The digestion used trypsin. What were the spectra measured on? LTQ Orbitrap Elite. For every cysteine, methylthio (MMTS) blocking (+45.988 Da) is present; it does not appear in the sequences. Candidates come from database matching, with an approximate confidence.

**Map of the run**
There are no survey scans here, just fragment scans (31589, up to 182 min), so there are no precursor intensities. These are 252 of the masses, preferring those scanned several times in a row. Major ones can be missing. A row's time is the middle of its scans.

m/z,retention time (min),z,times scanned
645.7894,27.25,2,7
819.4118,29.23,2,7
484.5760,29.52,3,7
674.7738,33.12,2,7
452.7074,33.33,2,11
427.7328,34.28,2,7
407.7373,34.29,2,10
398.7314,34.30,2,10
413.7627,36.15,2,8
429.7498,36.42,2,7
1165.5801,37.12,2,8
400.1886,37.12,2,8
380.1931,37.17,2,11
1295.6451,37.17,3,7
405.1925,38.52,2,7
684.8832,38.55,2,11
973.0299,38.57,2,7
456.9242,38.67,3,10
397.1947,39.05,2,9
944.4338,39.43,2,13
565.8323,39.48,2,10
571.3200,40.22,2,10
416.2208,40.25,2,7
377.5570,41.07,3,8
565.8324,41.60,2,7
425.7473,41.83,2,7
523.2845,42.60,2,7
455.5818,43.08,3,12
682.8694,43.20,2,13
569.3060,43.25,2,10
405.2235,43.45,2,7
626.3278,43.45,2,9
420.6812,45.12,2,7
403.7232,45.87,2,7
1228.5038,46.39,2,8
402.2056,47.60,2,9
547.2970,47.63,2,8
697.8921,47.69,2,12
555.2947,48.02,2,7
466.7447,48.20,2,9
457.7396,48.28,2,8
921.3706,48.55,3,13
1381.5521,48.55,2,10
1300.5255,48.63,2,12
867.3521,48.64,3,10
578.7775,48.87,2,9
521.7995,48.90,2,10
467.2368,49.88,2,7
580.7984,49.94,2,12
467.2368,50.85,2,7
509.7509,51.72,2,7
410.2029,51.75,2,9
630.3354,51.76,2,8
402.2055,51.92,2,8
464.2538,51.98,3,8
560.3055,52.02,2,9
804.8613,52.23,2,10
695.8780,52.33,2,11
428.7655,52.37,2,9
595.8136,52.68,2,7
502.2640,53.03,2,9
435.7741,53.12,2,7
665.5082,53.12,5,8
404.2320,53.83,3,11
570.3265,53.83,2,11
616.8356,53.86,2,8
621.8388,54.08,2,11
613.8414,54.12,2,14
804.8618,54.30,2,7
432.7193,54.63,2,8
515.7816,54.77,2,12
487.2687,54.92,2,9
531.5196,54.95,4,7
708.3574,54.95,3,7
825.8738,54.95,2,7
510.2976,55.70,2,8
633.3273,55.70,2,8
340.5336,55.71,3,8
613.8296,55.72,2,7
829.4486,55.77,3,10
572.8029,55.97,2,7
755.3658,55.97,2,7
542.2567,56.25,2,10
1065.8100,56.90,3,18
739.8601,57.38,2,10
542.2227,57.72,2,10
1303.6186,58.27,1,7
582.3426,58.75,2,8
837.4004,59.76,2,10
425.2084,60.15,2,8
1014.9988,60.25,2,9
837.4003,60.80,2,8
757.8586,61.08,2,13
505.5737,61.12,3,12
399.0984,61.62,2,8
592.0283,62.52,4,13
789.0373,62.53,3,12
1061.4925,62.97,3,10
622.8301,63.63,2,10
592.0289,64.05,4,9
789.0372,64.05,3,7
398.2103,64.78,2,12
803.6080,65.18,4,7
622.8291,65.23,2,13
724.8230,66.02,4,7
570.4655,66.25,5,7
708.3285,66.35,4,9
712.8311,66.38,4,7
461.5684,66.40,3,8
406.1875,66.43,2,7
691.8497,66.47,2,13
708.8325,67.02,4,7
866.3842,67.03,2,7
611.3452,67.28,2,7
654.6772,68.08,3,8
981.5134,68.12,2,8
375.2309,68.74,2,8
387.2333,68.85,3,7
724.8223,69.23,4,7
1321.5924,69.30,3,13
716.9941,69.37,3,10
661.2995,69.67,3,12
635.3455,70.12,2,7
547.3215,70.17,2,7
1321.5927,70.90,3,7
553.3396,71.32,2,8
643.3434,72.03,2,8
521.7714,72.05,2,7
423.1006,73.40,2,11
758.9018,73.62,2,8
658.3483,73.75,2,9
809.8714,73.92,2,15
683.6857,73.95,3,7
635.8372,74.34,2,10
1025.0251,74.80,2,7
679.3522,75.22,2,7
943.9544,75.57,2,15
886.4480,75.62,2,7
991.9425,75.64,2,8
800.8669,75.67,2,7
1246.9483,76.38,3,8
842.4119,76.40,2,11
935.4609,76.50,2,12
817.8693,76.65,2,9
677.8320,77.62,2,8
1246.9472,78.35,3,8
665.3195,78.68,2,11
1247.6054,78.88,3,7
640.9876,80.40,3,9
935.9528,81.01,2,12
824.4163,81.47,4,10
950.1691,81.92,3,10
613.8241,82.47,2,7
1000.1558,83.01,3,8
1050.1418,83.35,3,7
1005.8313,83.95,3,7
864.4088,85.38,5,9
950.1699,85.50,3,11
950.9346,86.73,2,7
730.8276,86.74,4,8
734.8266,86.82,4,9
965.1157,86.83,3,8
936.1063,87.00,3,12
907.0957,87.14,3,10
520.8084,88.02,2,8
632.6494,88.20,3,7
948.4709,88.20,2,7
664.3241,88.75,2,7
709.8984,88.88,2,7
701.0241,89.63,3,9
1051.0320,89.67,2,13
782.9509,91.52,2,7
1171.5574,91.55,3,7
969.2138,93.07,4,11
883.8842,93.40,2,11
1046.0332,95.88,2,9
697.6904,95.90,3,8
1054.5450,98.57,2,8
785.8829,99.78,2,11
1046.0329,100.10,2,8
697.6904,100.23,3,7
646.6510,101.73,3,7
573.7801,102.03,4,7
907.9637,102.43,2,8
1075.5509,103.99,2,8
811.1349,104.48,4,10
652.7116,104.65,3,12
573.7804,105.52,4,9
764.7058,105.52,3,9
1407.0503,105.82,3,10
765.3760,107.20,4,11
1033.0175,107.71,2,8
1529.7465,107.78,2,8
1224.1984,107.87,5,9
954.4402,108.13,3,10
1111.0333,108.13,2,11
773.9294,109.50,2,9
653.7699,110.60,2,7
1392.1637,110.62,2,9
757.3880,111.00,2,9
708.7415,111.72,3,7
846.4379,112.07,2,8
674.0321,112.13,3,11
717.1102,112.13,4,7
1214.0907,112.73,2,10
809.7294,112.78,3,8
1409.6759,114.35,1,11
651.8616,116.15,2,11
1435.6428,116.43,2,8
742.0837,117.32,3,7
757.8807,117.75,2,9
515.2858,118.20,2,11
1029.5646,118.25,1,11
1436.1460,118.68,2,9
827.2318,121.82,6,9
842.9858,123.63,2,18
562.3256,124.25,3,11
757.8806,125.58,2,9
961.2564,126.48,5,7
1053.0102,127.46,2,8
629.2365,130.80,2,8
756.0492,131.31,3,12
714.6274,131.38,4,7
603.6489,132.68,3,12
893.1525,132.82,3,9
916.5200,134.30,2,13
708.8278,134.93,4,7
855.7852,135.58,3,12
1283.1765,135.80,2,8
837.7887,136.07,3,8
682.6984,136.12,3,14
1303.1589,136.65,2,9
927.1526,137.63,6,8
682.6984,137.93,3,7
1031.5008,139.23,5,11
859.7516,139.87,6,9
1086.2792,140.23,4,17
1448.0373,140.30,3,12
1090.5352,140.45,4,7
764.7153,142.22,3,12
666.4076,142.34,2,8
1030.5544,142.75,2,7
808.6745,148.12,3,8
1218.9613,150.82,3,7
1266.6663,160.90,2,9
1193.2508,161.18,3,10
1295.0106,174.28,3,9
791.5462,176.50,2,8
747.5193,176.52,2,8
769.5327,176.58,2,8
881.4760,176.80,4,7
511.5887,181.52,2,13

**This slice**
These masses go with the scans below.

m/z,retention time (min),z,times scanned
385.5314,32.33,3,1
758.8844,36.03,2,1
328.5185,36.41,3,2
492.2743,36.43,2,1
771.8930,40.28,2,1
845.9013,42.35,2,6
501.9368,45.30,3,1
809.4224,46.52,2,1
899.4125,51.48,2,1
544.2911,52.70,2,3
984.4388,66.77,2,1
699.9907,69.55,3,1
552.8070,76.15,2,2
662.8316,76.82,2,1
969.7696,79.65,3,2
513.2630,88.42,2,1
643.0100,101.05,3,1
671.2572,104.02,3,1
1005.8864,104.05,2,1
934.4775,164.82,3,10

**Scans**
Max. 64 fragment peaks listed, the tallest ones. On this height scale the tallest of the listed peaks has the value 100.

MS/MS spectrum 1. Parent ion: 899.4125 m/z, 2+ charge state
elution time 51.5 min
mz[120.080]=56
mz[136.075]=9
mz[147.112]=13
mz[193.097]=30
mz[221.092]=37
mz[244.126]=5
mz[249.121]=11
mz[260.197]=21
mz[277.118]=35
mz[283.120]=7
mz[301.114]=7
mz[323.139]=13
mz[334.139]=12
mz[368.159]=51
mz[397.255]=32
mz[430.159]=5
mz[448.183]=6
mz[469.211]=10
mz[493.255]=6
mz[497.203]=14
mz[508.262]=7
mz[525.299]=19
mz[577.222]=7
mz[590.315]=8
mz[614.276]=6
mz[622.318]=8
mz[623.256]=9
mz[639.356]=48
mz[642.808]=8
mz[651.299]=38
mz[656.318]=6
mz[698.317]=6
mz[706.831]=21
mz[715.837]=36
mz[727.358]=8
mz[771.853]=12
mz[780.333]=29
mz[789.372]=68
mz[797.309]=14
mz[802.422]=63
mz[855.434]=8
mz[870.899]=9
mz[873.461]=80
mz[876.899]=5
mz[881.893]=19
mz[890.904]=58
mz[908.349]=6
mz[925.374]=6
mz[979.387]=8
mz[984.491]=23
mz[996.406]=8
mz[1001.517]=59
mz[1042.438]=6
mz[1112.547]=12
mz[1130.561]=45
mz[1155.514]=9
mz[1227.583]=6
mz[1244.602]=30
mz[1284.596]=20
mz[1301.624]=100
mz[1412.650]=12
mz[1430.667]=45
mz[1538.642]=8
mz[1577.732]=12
ID: GYFEGNEQAYNQHIK
Assignment confidence: 0.99
Other contenders: none in contention
Fragment matches: y_1 (147.112); y_2 (260.197); y_3 (397.255); y_5 (639.356); y_6 (802.422); y_7 (873.461); y_8 (1001.517); y_9 (1130.561); y_10 (1244.602); y_11 (1301.624); y_12 (1430.667); y_12++ (715.837); y_13 (1577.732); y_13++ (789.372); y_14++ (870.899); b_2 (221.092); b_3 (368.159); b_4 (497.203); b_7 (797.309); b_8 (925.374); b_9 (996.406); b_13 (1538.642); y_8-NH3 (984.491); y_9-H2O (1112.547); y_10-NH3 (1227.583); y_11-NH3 (1284.596); y_11-NH3++ (642.808); y_12-H2O (1412.650); y_12-H2O++ (706.831); b_8-NH3 (908.349); b_9-NH3 (979.387); a_2 (193.097); a_4 (469.211); precursor-NH3++ (890.904); int(FE) (277.118); int(EGN) (301.114); int(FEG) (334.139); int(EGNE) (430.159); int(FEGN) (448.183); int(NQHI) (493.255); imm F (120.080); imm Y (136.075)

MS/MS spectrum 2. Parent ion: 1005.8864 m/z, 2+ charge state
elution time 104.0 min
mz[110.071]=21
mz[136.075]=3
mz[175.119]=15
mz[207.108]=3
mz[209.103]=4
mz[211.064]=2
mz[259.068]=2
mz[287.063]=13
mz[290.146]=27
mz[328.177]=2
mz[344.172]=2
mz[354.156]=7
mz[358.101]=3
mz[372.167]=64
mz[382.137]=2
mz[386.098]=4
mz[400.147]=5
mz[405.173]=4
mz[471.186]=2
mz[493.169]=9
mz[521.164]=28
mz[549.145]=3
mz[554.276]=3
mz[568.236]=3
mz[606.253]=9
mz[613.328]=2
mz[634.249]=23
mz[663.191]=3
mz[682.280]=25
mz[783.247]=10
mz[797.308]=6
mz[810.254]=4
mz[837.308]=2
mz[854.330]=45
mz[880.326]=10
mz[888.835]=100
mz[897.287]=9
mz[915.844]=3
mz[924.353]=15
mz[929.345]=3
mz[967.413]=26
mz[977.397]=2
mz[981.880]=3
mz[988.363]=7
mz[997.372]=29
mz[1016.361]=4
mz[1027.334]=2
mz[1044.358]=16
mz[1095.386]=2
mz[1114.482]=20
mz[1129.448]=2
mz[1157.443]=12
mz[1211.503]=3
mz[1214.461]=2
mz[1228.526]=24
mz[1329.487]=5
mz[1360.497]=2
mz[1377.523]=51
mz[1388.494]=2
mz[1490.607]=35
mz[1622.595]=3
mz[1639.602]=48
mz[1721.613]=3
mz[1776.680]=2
ID: YAHCLCNFIGDNYDDR
Assignment confidence: 0.99
Other contenders: none in contention
Fragment matches: y_1 (175.119); y_2 (290.146); y_3 (405.173); y_4 (568.236); y_5 (682.280); y_6 (797.308); y_7 (854.330); y_8 (967.413); y_9 (1114.482); y_10 (1228.526); y_11 (1377.523); y_12 (1490.607); y_13 (1639.602); y_14++ (888.835); y_15++ (924.353); b_3 (372.167); b_4 (521.164); b_5 (634.249); b_6 (783.247); b_7 (897.287); b_8 (1044.358); b_9 (1157.443); b_10 (1214.461); b_11 (1329.487); b_14 (1721.613); y_7-NH3 (837.308); y_10-NH3 (1211.503); y_10-NH3++ (606.253); y_11-NH3 (1360.497); y_14-NH3++ (880.326); y_15-NH3++ (915.844); b_3-H2O (354.156); b_8-NH3 (1027.334); a_3 (344.172); a_4 (493.169); a_8 (1016.361); a_9 (1129.448); precursor-NH3++ (997.372); int(AH) (209.103); int(HC-CO) (259.068); int(HC) (287.063); int(AHC) (358.101); int(HCL) (400.147); int(AHCL) (471.186); int(HCLC) (549.145); imm H (110.071); imm Y (136.075)

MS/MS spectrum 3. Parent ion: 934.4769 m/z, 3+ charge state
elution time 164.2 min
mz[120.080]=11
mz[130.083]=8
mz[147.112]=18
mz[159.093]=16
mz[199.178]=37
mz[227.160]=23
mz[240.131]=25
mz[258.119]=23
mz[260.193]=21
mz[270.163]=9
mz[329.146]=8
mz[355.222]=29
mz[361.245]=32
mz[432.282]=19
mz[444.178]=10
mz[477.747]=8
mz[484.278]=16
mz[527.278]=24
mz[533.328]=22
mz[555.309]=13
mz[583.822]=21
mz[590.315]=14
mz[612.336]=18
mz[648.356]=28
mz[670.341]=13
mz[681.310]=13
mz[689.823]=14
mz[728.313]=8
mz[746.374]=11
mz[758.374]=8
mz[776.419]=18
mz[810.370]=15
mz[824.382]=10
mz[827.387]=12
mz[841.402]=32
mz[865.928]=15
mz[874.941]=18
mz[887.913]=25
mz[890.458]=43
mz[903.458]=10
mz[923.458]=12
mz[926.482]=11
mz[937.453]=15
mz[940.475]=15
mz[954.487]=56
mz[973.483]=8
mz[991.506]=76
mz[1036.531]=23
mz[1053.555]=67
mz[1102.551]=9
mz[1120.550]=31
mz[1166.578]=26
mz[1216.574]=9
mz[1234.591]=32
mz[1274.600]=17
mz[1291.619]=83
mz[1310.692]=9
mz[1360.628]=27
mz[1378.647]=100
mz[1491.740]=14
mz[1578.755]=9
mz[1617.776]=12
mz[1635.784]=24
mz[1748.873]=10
ID: LIQEADNGLVLGSLSGNETNQDTATLK
Assignment confidence: 0.99
Other contenders: none in contention
Fragment matches: y_1 (147.112); y_2 (260.193); y_3 (361.245); y_4 (432.282); y_5 (533.328); y_6 (648.356); y_7 (776.419); y_8 (890.458); y_9 (991.506); y_10 (1120.550); y_11 (1234.591); y_12 (1291.619); y_13 (1378.647); y_13++ (689.823); y_14 (1491.740); y_14++ (746.374); y_15 (1578.755); y_16 (1635.784); y_17 (1748.873); y_17++ (874.941); b_4 (484.278); b_5 (555.309); b_6 (670.341); b_8 (841.402); b_9 (954.487); b_10 (1053.555); b_13 (1310.692); y_9-H2O (973.483); y_10-H2O (1102.551); y_11-H2O (1216.574); y_12-NH3 (1274.600); y_13-H2O (1360.628); y_13-NH3++ (681.310); y_16-H2O (1617.776); y_17-H2O++ (865.928); b_8-NH3 (824.382); b_9-NH3 (937.453); b_10-NH3 (1036.531); a_2 (199.178); int(QEA) (329.146)

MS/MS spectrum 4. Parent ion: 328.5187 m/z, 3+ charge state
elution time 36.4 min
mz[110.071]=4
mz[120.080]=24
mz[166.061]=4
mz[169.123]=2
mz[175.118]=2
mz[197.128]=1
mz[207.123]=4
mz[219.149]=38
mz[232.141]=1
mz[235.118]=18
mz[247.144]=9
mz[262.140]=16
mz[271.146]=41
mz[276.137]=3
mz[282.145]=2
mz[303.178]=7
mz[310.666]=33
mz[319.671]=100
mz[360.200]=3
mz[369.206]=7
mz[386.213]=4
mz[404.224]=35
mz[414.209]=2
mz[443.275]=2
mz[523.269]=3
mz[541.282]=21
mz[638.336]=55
ID: VFVPHTAGR
Assignment confidence: 0.99
Other contenders: none in contention
Fragment matches: y_1 (175.118); y_2 (232.141); y_3 (303.178); y_4 (404.224); y_5 (541.282); y_5++ (271.146); y_6 (638.336); y_6++ (319.671); y_7++ (369.206); b_2 (247.144); y_4-H2O (386.213); y_5-H2O (523.269); y_5-H2O++ (262.140); y_6-H2O++ (310.666); y_7-H2O++ (360.200); a_2 (219.149); int(VP) (197.128); int(PH-CO) (207.123); int(PH) (235.118); imm H (110.071); imm F (120.080)

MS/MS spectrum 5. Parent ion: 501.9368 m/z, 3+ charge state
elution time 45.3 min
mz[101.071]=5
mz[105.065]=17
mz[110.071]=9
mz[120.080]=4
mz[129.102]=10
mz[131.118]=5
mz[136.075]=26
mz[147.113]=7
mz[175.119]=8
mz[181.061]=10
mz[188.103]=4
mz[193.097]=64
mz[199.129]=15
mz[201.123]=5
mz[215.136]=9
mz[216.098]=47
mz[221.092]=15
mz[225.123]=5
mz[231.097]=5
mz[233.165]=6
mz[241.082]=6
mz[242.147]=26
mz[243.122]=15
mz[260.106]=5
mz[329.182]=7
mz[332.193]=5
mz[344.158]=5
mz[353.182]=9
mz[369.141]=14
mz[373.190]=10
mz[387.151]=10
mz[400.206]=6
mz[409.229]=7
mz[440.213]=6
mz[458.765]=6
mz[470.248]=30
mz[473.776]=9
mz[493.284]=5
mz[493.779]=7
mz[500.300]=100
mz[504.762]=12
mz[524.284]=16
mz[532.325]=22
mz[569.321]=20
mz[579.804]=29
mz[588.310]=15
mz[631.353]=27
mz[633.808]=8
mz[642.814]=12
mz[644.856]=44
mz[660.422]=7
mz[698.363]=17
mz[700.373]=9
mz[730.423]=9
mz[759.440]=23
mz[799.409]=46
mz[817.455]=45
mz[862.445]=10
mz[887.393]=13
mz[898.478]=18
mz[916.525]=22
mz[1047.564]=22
ID: SQLQMVSVGNKGQK
Assignment confidence: 0.99
Other contenders: none in contention
Fragment matches: y_1 (147.113); y_3 (332.193); y_6 (631.353); y_7 (730.423); y_8 (817.455); y_8++ (409.229); y_9 (916.525); y_9++ (458.765); y_10 (1047.564); y_10++ (524.284); y_11++ (588.310); y_12++ (644.856); b_2 (216.098); b_3 (329.182); y_1-H2O (129.102); y_11-NH3++ (579.804); y_13-NH3++ (700.373); b_4-NH3 (440.213); a_2 (188.103); int(LQM) (373.190); imm Q (101.071)

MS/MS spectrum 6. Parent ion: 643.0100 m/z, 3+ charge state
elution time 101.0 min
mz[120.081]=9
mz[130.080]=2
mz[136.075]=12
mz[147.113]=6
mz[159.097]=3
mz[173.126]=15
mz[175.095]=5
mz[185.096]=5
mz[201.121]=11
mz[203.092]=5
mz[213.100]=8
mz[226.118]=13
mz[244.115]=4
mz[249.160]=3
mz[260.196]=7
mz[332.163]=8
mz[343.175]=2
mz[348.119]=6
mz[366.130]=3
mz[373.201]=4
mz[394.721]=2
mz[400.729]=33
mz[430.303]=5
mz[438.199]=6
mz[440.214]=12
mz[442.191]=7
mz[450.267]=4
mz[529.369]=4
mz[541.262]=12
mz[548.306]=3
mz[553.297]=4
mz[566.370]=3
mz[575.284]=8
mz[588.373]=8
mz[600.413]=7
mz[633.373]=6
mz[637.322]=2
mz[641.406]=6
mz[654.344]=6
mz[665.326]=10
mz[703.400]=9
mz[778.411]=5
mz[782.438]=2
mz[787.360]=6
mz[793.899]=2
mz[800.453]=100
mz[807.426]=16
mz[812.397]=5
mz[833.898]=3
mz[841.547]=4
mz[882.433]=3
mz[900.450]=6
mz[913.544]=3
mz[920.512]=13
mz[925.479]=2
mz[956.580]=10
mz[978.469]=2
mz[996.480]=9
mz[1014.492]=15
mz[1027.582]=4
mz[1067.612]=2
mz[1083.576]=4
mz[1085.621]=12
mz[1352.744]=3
ID: TTFPQPDLNIPDTQVLK
Assignment confidence: 0.99
Other contenders: none in contention
Fragment matches: y_1 (147.113); y_2 (260.196); y_5 (588.373); y_6 (703.400); y_7 (800.453); y_7++ (400.729); y_8 (913.544); y_9 (1027.582); y_12 (1352.744); b_5 (575.284); b_7 (787.360); b_8 (900.450); b_9 (1014.492); y_7-H2O (782.438); b_3-H2O (332.163); b_8-H2O (882.433); b_9-H2O (996.480); int(PQ) (226.118); int(PQPD) (438.199); int(PDLN) (440.214); int(PDTQ) (442.191); int(PDTQV) (541.262); int(PDLNI) (553.297); int(PDTQVL) (654.344); int(PQPDLN) (665.326); imm F (120.081)

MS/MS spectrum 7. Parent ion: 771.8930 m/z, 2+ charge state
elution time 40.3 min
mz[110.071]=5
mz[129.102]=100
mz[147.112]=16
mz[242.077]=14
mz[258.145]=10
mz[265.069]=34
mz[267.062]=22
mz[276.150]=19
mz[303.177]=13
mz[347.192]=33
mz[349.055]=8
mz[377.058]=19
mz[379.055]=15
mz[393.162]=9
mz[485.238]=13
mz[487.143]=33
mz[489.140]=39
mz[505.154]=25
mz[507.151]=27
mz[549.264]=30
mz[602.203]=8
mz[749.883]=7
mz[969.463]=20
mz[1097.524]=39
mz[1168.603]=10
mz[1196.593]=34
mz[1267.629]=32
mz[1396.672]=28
ID: no reliable match

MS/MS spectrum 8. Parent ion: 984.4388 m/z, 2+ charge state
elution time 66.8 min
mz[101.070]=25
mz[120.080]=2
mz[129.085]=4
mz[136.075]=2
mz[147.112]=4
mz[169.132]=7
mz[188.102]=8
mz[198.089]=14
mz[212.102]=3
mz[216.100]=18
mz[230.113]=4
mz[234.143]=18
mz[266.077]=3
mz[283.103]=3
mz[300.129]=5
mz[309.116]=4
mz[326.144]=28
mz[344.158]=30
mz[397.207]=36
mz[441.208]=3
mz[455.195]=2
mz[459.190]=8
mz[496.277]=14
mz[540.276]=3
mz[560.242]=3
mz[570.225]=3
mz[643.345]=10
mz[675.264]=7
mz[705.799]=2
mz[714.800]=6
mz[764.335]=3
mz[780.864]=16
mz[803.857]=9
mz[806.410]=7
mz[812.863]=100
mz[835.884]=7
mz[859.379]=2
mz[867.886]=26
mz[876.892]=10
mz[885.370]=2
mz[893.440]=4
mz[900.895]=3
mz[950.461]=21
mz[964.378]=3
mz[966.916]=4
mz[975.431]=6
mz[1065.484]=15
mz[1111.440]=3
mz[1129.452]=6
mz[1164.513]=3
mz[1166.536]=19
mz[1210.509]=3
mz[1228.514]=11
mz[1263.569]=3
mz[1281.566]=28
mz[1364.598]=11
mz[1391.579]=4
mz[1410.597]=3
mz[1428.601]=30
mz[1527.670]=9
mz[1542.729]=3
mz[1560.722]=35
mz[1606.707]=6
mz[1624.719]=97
ID: NTQPVM[Oxidation]DTDGSYFVYSK
Assignment confidence: 0.75
Other contenders: none in contention
Fragment matches: y_1 (147.112); y_2 (234.143); y_3 (397.207); y_4 (496.277); y_5 (643.345); y_6 (806.410); y_7 (893.440); y_8 (950.461); y_9 (1065.484); y_10 (1166.536); y_11 (1281.566); y_12 (1428.601); y_12++ (714.800); y_13 (1527.670); y_13++ (764.335); y_14 (1624.719); y_14++ (812.863); y_15++ (876.892); b_2 (216.100); b_3 (344.158); b_4 (441.208); b_5 (540.276); y_11-H2O (1263.569); y_12-CH4SO (1364.598); y_12-H2O (1410.597); y_12-H2O++ (705.799); y_14-CH4SO (1560.722); y_14-H2O (1606.707); y_14-CH4SO++ (780.864); y_14-H2O++ (803.857); y_15-H2O++ (867.886); b_2-H2O (198.089); b_3-H2O (326.144); b_8-H2O (885.370); a_2 (188.102); precursor-H2O++ (975.431); int(TQ-H2O) (212.102); int(TQ) (230.113); int(GSYF) (455.195); int(PVM[Oxidation]D) (459.190); int(PVM[Oxidation]DT) (560.242); int(PVM[Oxidation]DTD) (675.264); imm Q (101.070); imm F (120.080); imm Y (136.075)

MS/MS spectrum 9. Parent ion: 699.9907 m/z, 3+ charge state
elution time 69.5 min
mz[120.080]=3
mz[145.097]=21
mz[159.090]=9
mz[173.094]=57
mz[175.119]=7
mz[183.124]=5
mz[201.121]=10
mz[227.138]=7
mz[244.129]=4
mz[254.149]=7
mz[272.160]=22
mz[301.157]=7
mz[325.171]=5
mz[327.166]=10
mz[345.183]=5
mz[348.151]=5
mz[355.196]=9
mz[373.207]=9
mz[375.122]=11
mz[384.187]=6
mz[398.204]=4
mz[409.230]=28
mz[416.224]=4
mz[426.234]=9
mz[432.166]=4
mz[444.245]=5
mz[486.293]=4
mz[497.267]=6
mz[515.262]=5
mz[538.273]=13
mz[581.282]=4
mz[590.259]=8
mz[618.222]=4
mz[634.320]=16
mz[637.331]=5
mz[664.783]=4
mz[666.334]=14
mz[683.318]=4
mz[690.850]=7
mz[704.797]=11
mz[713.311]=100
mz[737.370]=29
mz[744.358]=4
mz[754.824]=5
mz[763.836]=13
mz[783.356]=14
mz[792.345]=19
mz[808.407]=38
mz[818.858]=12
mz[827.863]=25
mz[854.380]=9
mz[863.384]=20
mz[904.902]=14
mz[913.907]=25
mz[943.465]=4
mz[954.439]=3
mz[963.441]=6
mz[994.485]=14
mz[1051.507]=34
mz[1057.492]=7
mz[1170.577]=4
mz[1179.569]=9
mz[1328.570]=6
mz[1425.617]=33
ID: TAVTAAGTPCQGWAAQEPHR
Assignment confidence: 0.99
Other contenders: none in contention
Fragment matches: y_1 (175.119); y_3 (409.230); y_4 (538.273); y_5 (666.334); y_6 (737.370); y_7 (808.407); y_8 (994.485); y_9 (1051.507); y_10 (1179.569); y_11 (1328.570); y_11++ (664.783); y_12 (1425.617); y_12++ (713.311); y_13++ (763.836); y_14++ (792.345); y_15++ (827.863); y_16++ (863.384); y_17++ (913.907); y_18++ (963.441); b_2 (173.094); b_3 (272.160); b_4 (373.207); b_5 (444.245); y_10-H2O++ (581.282); y_12-NH3++ (704.797); y_13-H2O++ (754.824); y_15-H2O++ (818.858); y_16-H2O++ (854.380); y_17-H2O++ (904.902); y_18-H2O++ (954.439); b_3-H2O (254.149); b_4-H2O (355.196); b_5-H2O (426.234); b_6-H2O (497.267); a_2 (145.097); int(TAA) (244.129); int(AGTP) (327.166); imm W (159.090)

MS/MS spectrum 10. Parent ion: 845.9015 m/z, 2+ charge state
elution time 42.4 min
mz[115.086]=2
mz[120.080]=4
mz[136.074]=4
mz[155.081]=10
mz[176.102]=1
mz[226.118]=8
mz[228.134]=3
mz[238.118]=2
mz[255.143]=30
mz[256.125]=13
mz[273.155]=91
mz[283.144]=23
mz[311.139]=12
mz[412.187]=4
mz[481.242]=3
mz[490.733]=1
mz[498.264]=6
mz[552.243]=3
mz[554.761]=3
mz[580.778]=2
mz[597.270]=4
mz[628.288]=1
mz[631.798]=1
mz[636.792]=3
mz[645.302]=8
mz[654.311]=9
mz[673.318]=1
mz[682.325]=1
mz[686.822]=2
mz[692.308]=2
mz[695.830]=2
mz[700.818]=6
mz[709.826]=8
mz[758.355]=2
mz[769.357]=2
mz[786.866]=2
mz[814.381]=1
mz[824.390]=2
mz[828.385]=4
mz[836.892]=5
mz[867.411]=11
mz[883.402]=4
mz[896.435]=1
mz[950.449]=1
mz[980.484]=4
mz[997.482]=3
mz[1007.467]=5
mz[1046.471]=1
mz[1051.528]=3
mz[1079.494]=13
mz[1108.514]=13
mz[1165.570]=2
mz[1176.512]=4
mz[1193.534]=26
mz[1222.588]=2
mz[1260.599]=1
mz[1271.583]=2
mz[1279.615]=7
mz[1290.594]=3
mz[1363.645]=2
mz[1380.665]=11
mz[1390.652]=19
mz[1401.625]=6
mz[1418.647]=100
ID: none found

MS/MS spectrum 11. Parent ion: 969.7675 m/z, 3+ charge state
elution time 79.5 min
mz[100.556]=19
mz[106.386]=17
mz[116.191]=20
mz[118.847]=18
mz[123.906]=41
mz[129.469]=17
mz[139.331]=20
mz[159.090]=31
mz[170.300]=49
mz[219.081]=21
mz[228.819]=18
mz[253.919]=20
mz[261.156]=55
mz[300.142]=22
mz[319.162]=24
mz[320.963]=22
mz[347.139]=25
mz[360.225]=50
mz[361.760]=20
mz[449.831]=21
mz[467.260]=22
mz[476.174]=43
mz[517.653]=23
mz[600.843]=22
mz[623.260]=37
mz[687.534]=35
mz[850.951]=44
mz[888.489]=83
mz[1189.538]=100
ID: no peptide assigned

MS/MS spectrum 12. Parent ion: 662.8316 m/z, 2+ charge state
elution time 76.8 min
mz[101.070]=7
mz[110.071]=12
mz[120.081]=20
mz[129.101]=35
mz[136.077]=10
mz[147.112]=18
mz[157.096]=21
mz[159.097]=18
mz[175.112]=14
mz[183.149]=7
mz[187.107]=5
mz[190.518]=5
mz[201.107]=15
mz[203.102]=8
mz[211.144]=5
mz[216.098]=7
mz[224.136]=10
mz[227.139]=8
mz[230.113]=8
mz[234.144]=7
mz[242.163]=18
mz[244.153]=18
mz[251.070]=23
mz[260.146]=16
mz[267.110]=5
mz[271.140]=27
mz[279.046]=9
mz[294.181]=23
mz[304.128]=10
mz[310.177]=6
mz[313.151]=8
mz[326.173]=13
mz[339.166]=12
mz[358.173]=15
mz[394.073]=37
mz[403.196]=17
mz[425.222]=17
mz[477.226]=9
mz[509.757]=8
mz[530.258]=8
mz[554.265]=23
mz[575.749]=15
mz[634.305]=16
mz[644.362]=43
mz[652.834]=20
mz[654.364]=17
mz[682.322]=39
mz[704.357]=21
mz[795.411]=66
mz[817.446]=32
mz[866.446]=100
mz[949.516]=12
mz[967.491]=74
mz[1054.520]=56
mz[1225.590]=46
ID: VGNSTAIQEMFK
Assignment confidence: 0.99
Other contenders: none in contention
Fragment matches: y_1 (147.112); y_2 (294.181); y_3 (425.222); y_4 (554.265); y_5 (682.322); y_6 (795.411); y_7 (866.446); y_8 (967.491); y_9 (1054.520); y_11 (1225.590); b_2 (157.096); b_3 (271.140); b_4 (358.173); b_6 (530.258); a_2 (129.101); imm Q (101.070); imm F (120.081)

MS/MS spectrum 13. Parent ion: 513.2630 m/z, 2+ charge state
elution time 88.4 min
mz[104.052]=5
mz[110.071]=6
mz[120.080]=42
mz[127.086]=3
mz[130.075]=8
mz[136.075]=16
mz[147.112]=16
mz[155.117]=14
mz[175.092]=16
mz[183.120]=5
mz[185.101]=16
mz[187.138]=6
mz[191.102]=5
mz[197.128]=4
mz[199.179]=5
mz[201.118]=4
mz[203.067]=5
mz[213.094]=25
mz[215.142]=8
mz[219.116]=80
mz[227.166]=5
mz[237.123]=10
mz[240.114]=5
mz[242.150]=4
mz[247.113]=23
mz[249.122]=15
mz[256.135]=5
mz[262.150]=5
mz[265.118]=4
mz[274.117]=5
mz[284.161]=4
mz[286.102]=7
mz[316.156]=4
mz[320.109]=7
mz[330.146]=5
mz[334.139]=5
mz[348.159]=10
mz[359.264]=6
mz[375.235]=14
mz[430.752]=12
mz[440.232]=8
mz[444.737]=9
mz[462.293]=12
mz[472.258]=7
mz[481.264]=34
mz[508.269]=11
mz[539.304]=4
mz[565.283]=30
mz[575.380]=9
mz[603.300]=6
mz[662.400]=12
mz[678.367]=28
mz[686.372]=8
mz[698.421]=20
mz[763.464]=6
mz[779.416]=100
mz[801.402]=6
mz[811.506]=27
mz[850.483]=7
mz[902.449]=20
ID: M[Oxidation]VTLGCLVK
Assignment confidence: 0.99
Other contenders: none in contention
Fragment matches: y_1 (147.112); y_3 (359.264); y_4 (508.269); y_5 (565.283); y_6 (678.367); y_7 (779.416); b_2 (247.113); b_3 (348.159); b_3-CH4SO (284.161); b_3-H2O (330.146); a_2 (219.116); precursor-CH4SO++ (481.264); int(LGC) (320.109); imm M (104.052)

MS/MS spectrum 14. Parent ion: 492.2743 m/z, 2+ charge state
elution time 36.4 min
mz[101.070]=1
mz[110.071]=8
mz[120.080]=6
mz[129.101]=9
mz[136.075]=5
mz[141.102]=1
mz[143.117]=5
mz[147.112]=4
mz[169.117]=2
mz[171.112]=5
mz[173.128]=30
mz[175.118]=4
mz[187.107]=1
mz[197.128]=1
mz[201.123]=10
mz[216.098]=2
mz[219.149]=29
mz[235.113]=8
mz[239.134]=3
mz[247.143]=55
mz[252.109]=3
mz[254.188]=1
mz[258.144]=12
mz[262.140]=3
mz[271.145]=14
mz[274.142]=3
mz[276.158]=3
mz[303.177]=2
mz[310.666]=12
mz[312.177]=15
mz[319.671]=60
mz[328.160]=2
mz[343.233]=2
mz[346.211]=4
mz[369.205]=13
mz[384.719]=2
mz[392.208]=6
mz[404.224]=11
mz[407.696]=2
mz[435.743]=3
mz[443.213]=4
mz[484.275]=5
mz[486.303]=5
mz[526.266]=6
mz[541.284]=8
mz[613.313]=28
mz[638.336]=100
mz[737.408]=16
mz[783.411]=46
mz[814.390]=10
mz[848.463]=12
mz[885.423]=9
The same neutral mass as scan 4, at another charge and at about the same time. Recurring here: that scan's y_1, y_3, y_4, y_5, y_5++, y_6, y_6++ and y_7++.
ID: VFVPHTAGR
Assignment confidence: 0.99
Other contenders: none in contention
Fragment matches: y_1 (175.118); y_3 (303.177); y_4 (404.224); y_5 (541.284); y_5++ (271.145); y_6 (638.336); y_6++ (319.671); y_7 (737.408); y_7++ (369.205); b_2 (247.143); b_3 (346.211); y_5-H2O++ (262.140); y_6-H2O++ (310.666); a_2 (219.149); int(VP) (197.128); imm H (110.071); imm F (120.080)

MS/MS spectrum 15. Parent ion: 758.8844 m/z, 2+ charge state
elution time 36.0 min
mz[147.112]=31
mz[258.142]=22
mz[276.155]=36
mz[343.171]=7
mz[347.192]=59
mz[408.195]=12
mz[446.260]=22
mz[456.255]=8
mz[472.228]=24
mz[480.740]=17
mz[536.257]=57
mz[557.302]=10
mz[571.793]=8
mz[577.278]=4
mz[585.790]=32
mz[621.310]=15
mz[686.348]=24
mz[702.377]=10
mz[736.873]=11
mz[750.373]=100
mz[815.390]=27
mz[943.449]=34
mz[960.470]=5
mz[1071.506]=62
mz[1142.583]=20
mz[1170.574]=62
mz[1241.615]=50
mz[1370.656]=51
ID: RGELTEEQQVAEK
Assignment confidence: 0.99
Other contenders: none in contention
Fragment matches: y_1 (147.112); y_2 (276.155); y_3 (347.192); y_4 (446.260); y_6 (702.377); y_8 (960.470); y_8++ (480.740); b_3 (343.171); b_4 (456.255); b_5 (557.302); b_6 (686.348); b_7 (815.390); b_7++ (408.195); b_8 (943.449); b_8++ (472.228); b_9 (1071.506); b_9++ (536.257); b_10 (1170.574); b_10++ (585.790); b_11 (1241.615); b_11++ (621.310); b_12 (1370.656); y_2-H2O (258.142); b_10-NH3++ (577.278); a_10 (1142.583); precursor-NH3++ (750.373)

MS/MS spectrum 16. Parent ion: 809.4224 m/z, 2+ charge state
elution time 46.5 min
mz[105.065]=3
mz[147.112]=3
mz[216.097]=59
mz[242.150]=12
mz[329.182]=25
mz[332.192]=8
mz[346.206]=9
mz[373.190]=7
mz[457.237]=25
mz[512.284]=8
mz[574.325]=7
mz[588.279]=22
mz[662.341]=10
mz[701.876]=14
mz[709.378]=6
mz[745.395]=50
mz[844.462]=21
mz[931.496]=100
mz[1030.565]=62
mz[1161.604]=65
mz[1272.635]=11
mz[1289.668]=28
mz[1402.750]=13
Against scan 5, the neutral mass is about 114.04 Da heavier. Recurring here: that scan's b_2, b_3, y_1 and y_3. Moved by the same mass: that scan's y_6 to 745.395, y_7 to 844.462, y_8 to 931.496, y_9 to 1030.565, y_10 to 1161.604.
ID: SQLQMVSVGNK[GG]GQK
Assignment confidence: 0.85
Other contenders: none in contention
Fragment matches: y_1 (147.112); y_3 (332.192); y_4 (574.325); y_6 (745.395); y_7 (844.462); y_8 (931.496); y_9 (1030.565); y_10 (1161.604); y_11 (1289.668); y_12 (1402.750); y_12++ (701.876); b_2 (216.097); b_3 (329.182); b_4 (457.237); b_5 (588.279); y_11-NH3 (1272.635); int(QL) (242.150); int(LQM) (373.190)

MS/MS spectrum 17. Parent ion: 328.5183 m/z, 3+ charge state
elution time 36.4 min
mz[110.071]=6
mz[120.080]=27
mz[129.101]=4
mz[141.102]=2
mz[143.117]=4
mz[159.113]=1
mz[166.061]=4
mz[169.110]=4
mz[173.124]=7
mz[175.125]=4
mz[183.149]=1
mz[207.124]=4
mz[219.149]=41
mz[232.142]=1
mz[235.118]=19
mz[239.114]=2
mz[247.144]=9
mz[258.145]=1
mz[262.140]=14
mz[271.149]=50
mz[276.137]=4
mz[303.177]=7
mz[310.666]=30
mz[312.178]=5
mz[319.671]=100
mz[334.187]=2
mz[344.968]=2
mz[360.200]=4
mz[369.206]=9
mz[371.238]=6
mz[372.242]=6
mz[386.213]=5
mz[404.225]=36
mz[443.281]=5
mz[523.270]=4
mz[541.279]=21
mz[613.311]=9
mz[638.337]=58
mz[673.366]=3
Same neutral mass as scan 14, in a different charge state and at about the same time. Recurring here: scan 14's b_2, y_3, y_4, y_5, y_6, y_6++ and y_7++.
ID: VFVPHTAGR
Assignment confidence: 0.99
Other contenders: none in contention
Fragment matches: y_2 (232.142); y_3 (303.177); y_4 (404.225); y_5 (541.279); y_6 (638.337); y_6++ (319.671); y_7++ (369.206); b_2 (247.144); y_4-H2O (386.213); y_5-H2O (523.270); y_5-H2O++ (262.140); y_6-H2O++ (310.666); y_7-H2O++ (360.200); a_2 (219.149); int(PH-CO) (207.124); int(PH) (235.118); int(HT) (239.114); int(VPH) (334.187); imm H (110.071); imm F (120.080)

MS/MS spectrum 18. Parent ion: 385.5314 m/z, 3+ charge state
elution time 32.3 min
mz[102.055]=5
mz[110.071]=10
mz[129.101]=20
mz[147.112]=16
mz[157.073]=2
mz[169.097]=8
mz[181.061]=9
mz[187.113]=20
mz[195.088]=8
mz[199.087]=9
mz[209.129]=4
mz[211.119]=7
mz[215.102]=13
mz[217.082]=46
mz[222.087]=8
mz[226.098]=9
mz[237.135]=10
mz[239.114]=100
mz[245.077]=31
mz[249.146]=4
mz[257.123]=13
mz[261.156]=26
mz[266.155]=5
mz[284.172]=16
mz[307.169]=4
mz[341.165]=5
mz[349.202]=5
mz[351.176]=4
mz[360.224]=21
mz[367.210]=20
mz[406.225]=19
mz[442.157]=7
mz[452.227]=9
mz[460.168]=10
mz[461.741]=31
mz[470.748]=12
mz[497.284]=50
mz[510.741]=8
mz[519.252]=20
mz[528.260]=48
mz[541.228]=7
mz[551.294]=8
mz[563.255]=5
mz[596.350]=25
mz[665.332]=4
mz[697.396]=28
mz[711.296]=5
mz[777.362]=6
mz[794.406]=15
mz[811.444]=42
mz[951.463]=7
ID: VDENTVHVNK
Assignment confidence: 0.99
Other contenders: none in contention
Fragment matches: y_1 (147.112); y_2 (261.156); y_3 (360.224); y_4 (497.284); y_4++ (249.146); y_5 (596.350); y_6 (697.396); y_6++ (349.202); y_7 (811.444); y_7++ (406.225); y_8++ (470.748); y_9++ (528.260); b_2 (215.102); y_1-H2O (129.101); y_7-NH3 (794.406); y_8-H2O++ (461.741); y_9-H2O++ (519.252); b_5-H2O (541.228); b_7-H2O (777.362); int(DE-CO) (217.082); int(VH) (237.135); int(DE) (245.077); int(HVN) (351.176); int(NTVH) (452.227); int(DENT) (460.168); imm E (102.055); imm H (110.071)

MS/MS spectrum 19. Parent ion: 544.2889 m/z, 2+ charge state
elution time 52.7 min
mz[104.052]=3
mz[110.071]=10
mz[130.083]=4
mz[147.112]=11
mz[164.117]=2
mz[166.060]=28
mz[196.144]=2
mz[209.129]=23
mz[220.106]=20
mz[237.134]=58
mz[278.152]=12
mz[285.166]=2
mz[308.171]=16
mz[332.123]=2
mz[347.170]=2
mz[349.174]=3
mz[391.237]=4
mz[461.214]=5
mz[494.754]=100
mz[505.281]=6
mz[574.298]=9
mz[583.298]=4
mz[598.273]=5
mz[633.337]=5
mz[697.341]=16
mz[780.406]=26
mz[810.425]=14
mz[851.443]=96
ID: VHAFQNLMK
Assignment confidence: 0.99
Other contenders: none in contention
Fragment matches: y_1 (147.112); y_2 (278.152); y_3 (391.237); y_4 (505.281); y_5 (633.337); y_6 (780.406); y_7 (851.443); y_8++ (494.754); b_2 (237.134); b_3 (308.171); b_5 (583.298); b_6 (697.341); b_6++ (349.174); b_7 (810.425); int(AFQ) (347.170); int(AFQN) (461.214); imm M (104.052); imm H (110.071)

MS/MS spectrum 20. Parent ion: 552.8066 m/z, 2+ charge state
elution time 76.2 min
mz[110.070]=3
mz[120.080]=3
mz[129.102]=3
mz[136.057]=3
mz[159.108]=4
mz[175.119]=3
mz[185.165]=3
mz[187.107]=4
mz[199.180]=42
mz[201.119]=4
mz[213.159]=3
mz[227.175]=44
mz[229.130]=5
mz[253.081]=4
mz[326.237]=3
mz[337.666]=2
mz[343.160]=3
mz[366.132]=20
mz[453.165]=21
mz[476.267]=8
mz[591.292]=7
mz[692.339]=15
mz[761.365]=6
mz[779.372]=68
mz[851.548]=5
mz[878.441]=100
ID: ILVSTDLMGR
Assignment confidence: 0.99
Other contenders: none in contention
Fragment matches: y_1 (175.119); y_4 (476.267); y_5 (591.292); y_6 (692.339); y_7 (779.372); y_8 (878.441); b_2 (227.175); y_6-H2O++ (337.666); y_7-H2O (761.365); a_2 (199.180); int(LV-CO) (185.165); int(VS) (187.107); int(LV) (213.159)

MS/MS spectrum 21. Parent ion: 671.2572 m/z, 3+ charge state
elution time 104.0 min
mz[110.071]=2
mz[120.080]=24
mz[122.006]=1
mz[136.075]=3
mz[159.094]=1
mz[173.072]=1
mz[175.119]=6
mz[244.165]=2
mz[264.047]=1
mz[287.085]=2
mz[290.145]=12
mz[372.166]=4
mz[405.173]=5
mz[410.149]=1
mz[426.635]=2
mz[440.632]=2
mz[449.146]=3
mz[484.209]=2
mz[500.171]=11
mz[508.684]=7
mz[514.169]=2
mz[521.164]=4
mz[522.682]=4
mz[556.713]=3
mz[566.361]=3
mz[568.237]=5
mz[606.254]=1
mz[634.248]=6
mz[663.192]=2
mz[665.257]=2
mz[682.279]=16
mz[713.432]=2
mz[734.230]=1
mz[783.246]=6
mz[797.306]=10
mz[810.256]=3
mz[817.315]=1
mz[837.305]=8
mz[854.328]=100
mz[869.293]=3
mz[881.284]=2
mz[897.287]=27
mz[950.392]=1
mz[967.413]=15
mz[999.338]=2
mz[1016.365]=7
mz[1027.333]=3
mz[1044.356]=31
ID: YAHCLCNFIGDNYDDR selected as M+1
Assignment confidence: 0.99
Other contenders: none in contention
Fragment matches: y_1 (175.119); y_2 (290.145); y_3 (405.173); y_4 (568.237); y_5 (682.279); y_6 (797.306); y_7 (854.328); y_8 (967.413); y_8++ (484.209); b_3 (372.166); b_4 (521.164); b_5 (634.248); b_6 (783.246); b_7 (897.287); b_7++ (449.146); b_8 (1044.356); b_8++ (522.682); y_7-NH3 (837.305); y_8-NH3 (950.392); y_10-NH3++ (606.254); b_7-NH3++ (440.632); b_8-NH3 (1027.333); b_8-NH3++ (514.169); a_7 (869.293); a_8 (1016.365); int(CN) (264.047); imm H (110.071); imm F (120.080); imm Y (136.075)

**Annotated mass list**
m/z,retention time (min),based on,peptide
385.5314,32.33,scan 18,VDENTVHVNK
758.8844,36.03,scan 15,RGELTEEQQVAEK
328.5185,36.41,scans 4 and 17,VFVPHTAGR
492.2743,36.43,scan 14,VFVPHTAGR
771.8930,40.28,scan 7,unlabelled
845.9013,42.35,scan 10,unlabelled
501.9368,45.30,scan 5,SQLQMVSVGNKGQK
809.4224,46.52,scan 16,SQLQMVSVGNK[GG]GQK
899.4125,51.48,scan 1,GYFEGNEQAYNQHIK
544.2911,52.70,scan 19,VHAFQNLMK
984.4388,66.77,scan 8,NTQPVM[Oxidation]DTDGSYFVYSK (uncertain)
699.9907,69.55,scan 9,TAVTAAGTPCQGWAAQEPHR
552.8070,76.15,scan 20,ILVSTDLMGR
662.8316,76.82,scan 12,VGNSTAIQEMFK
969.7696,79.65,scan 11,unlabelled
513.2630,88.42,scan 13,M[Oxidation]VTLGCLVK
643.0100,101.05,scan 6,TTFPQPDLNIPDTQVLK
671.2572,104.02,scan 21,YAHCLCNFIGDNYDDR selected as M+1
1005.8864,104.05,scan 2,YAHCLCNFIGDNYDDR
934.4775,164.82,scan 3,LIQEADNGLVLGSLSGNETNQDTATLK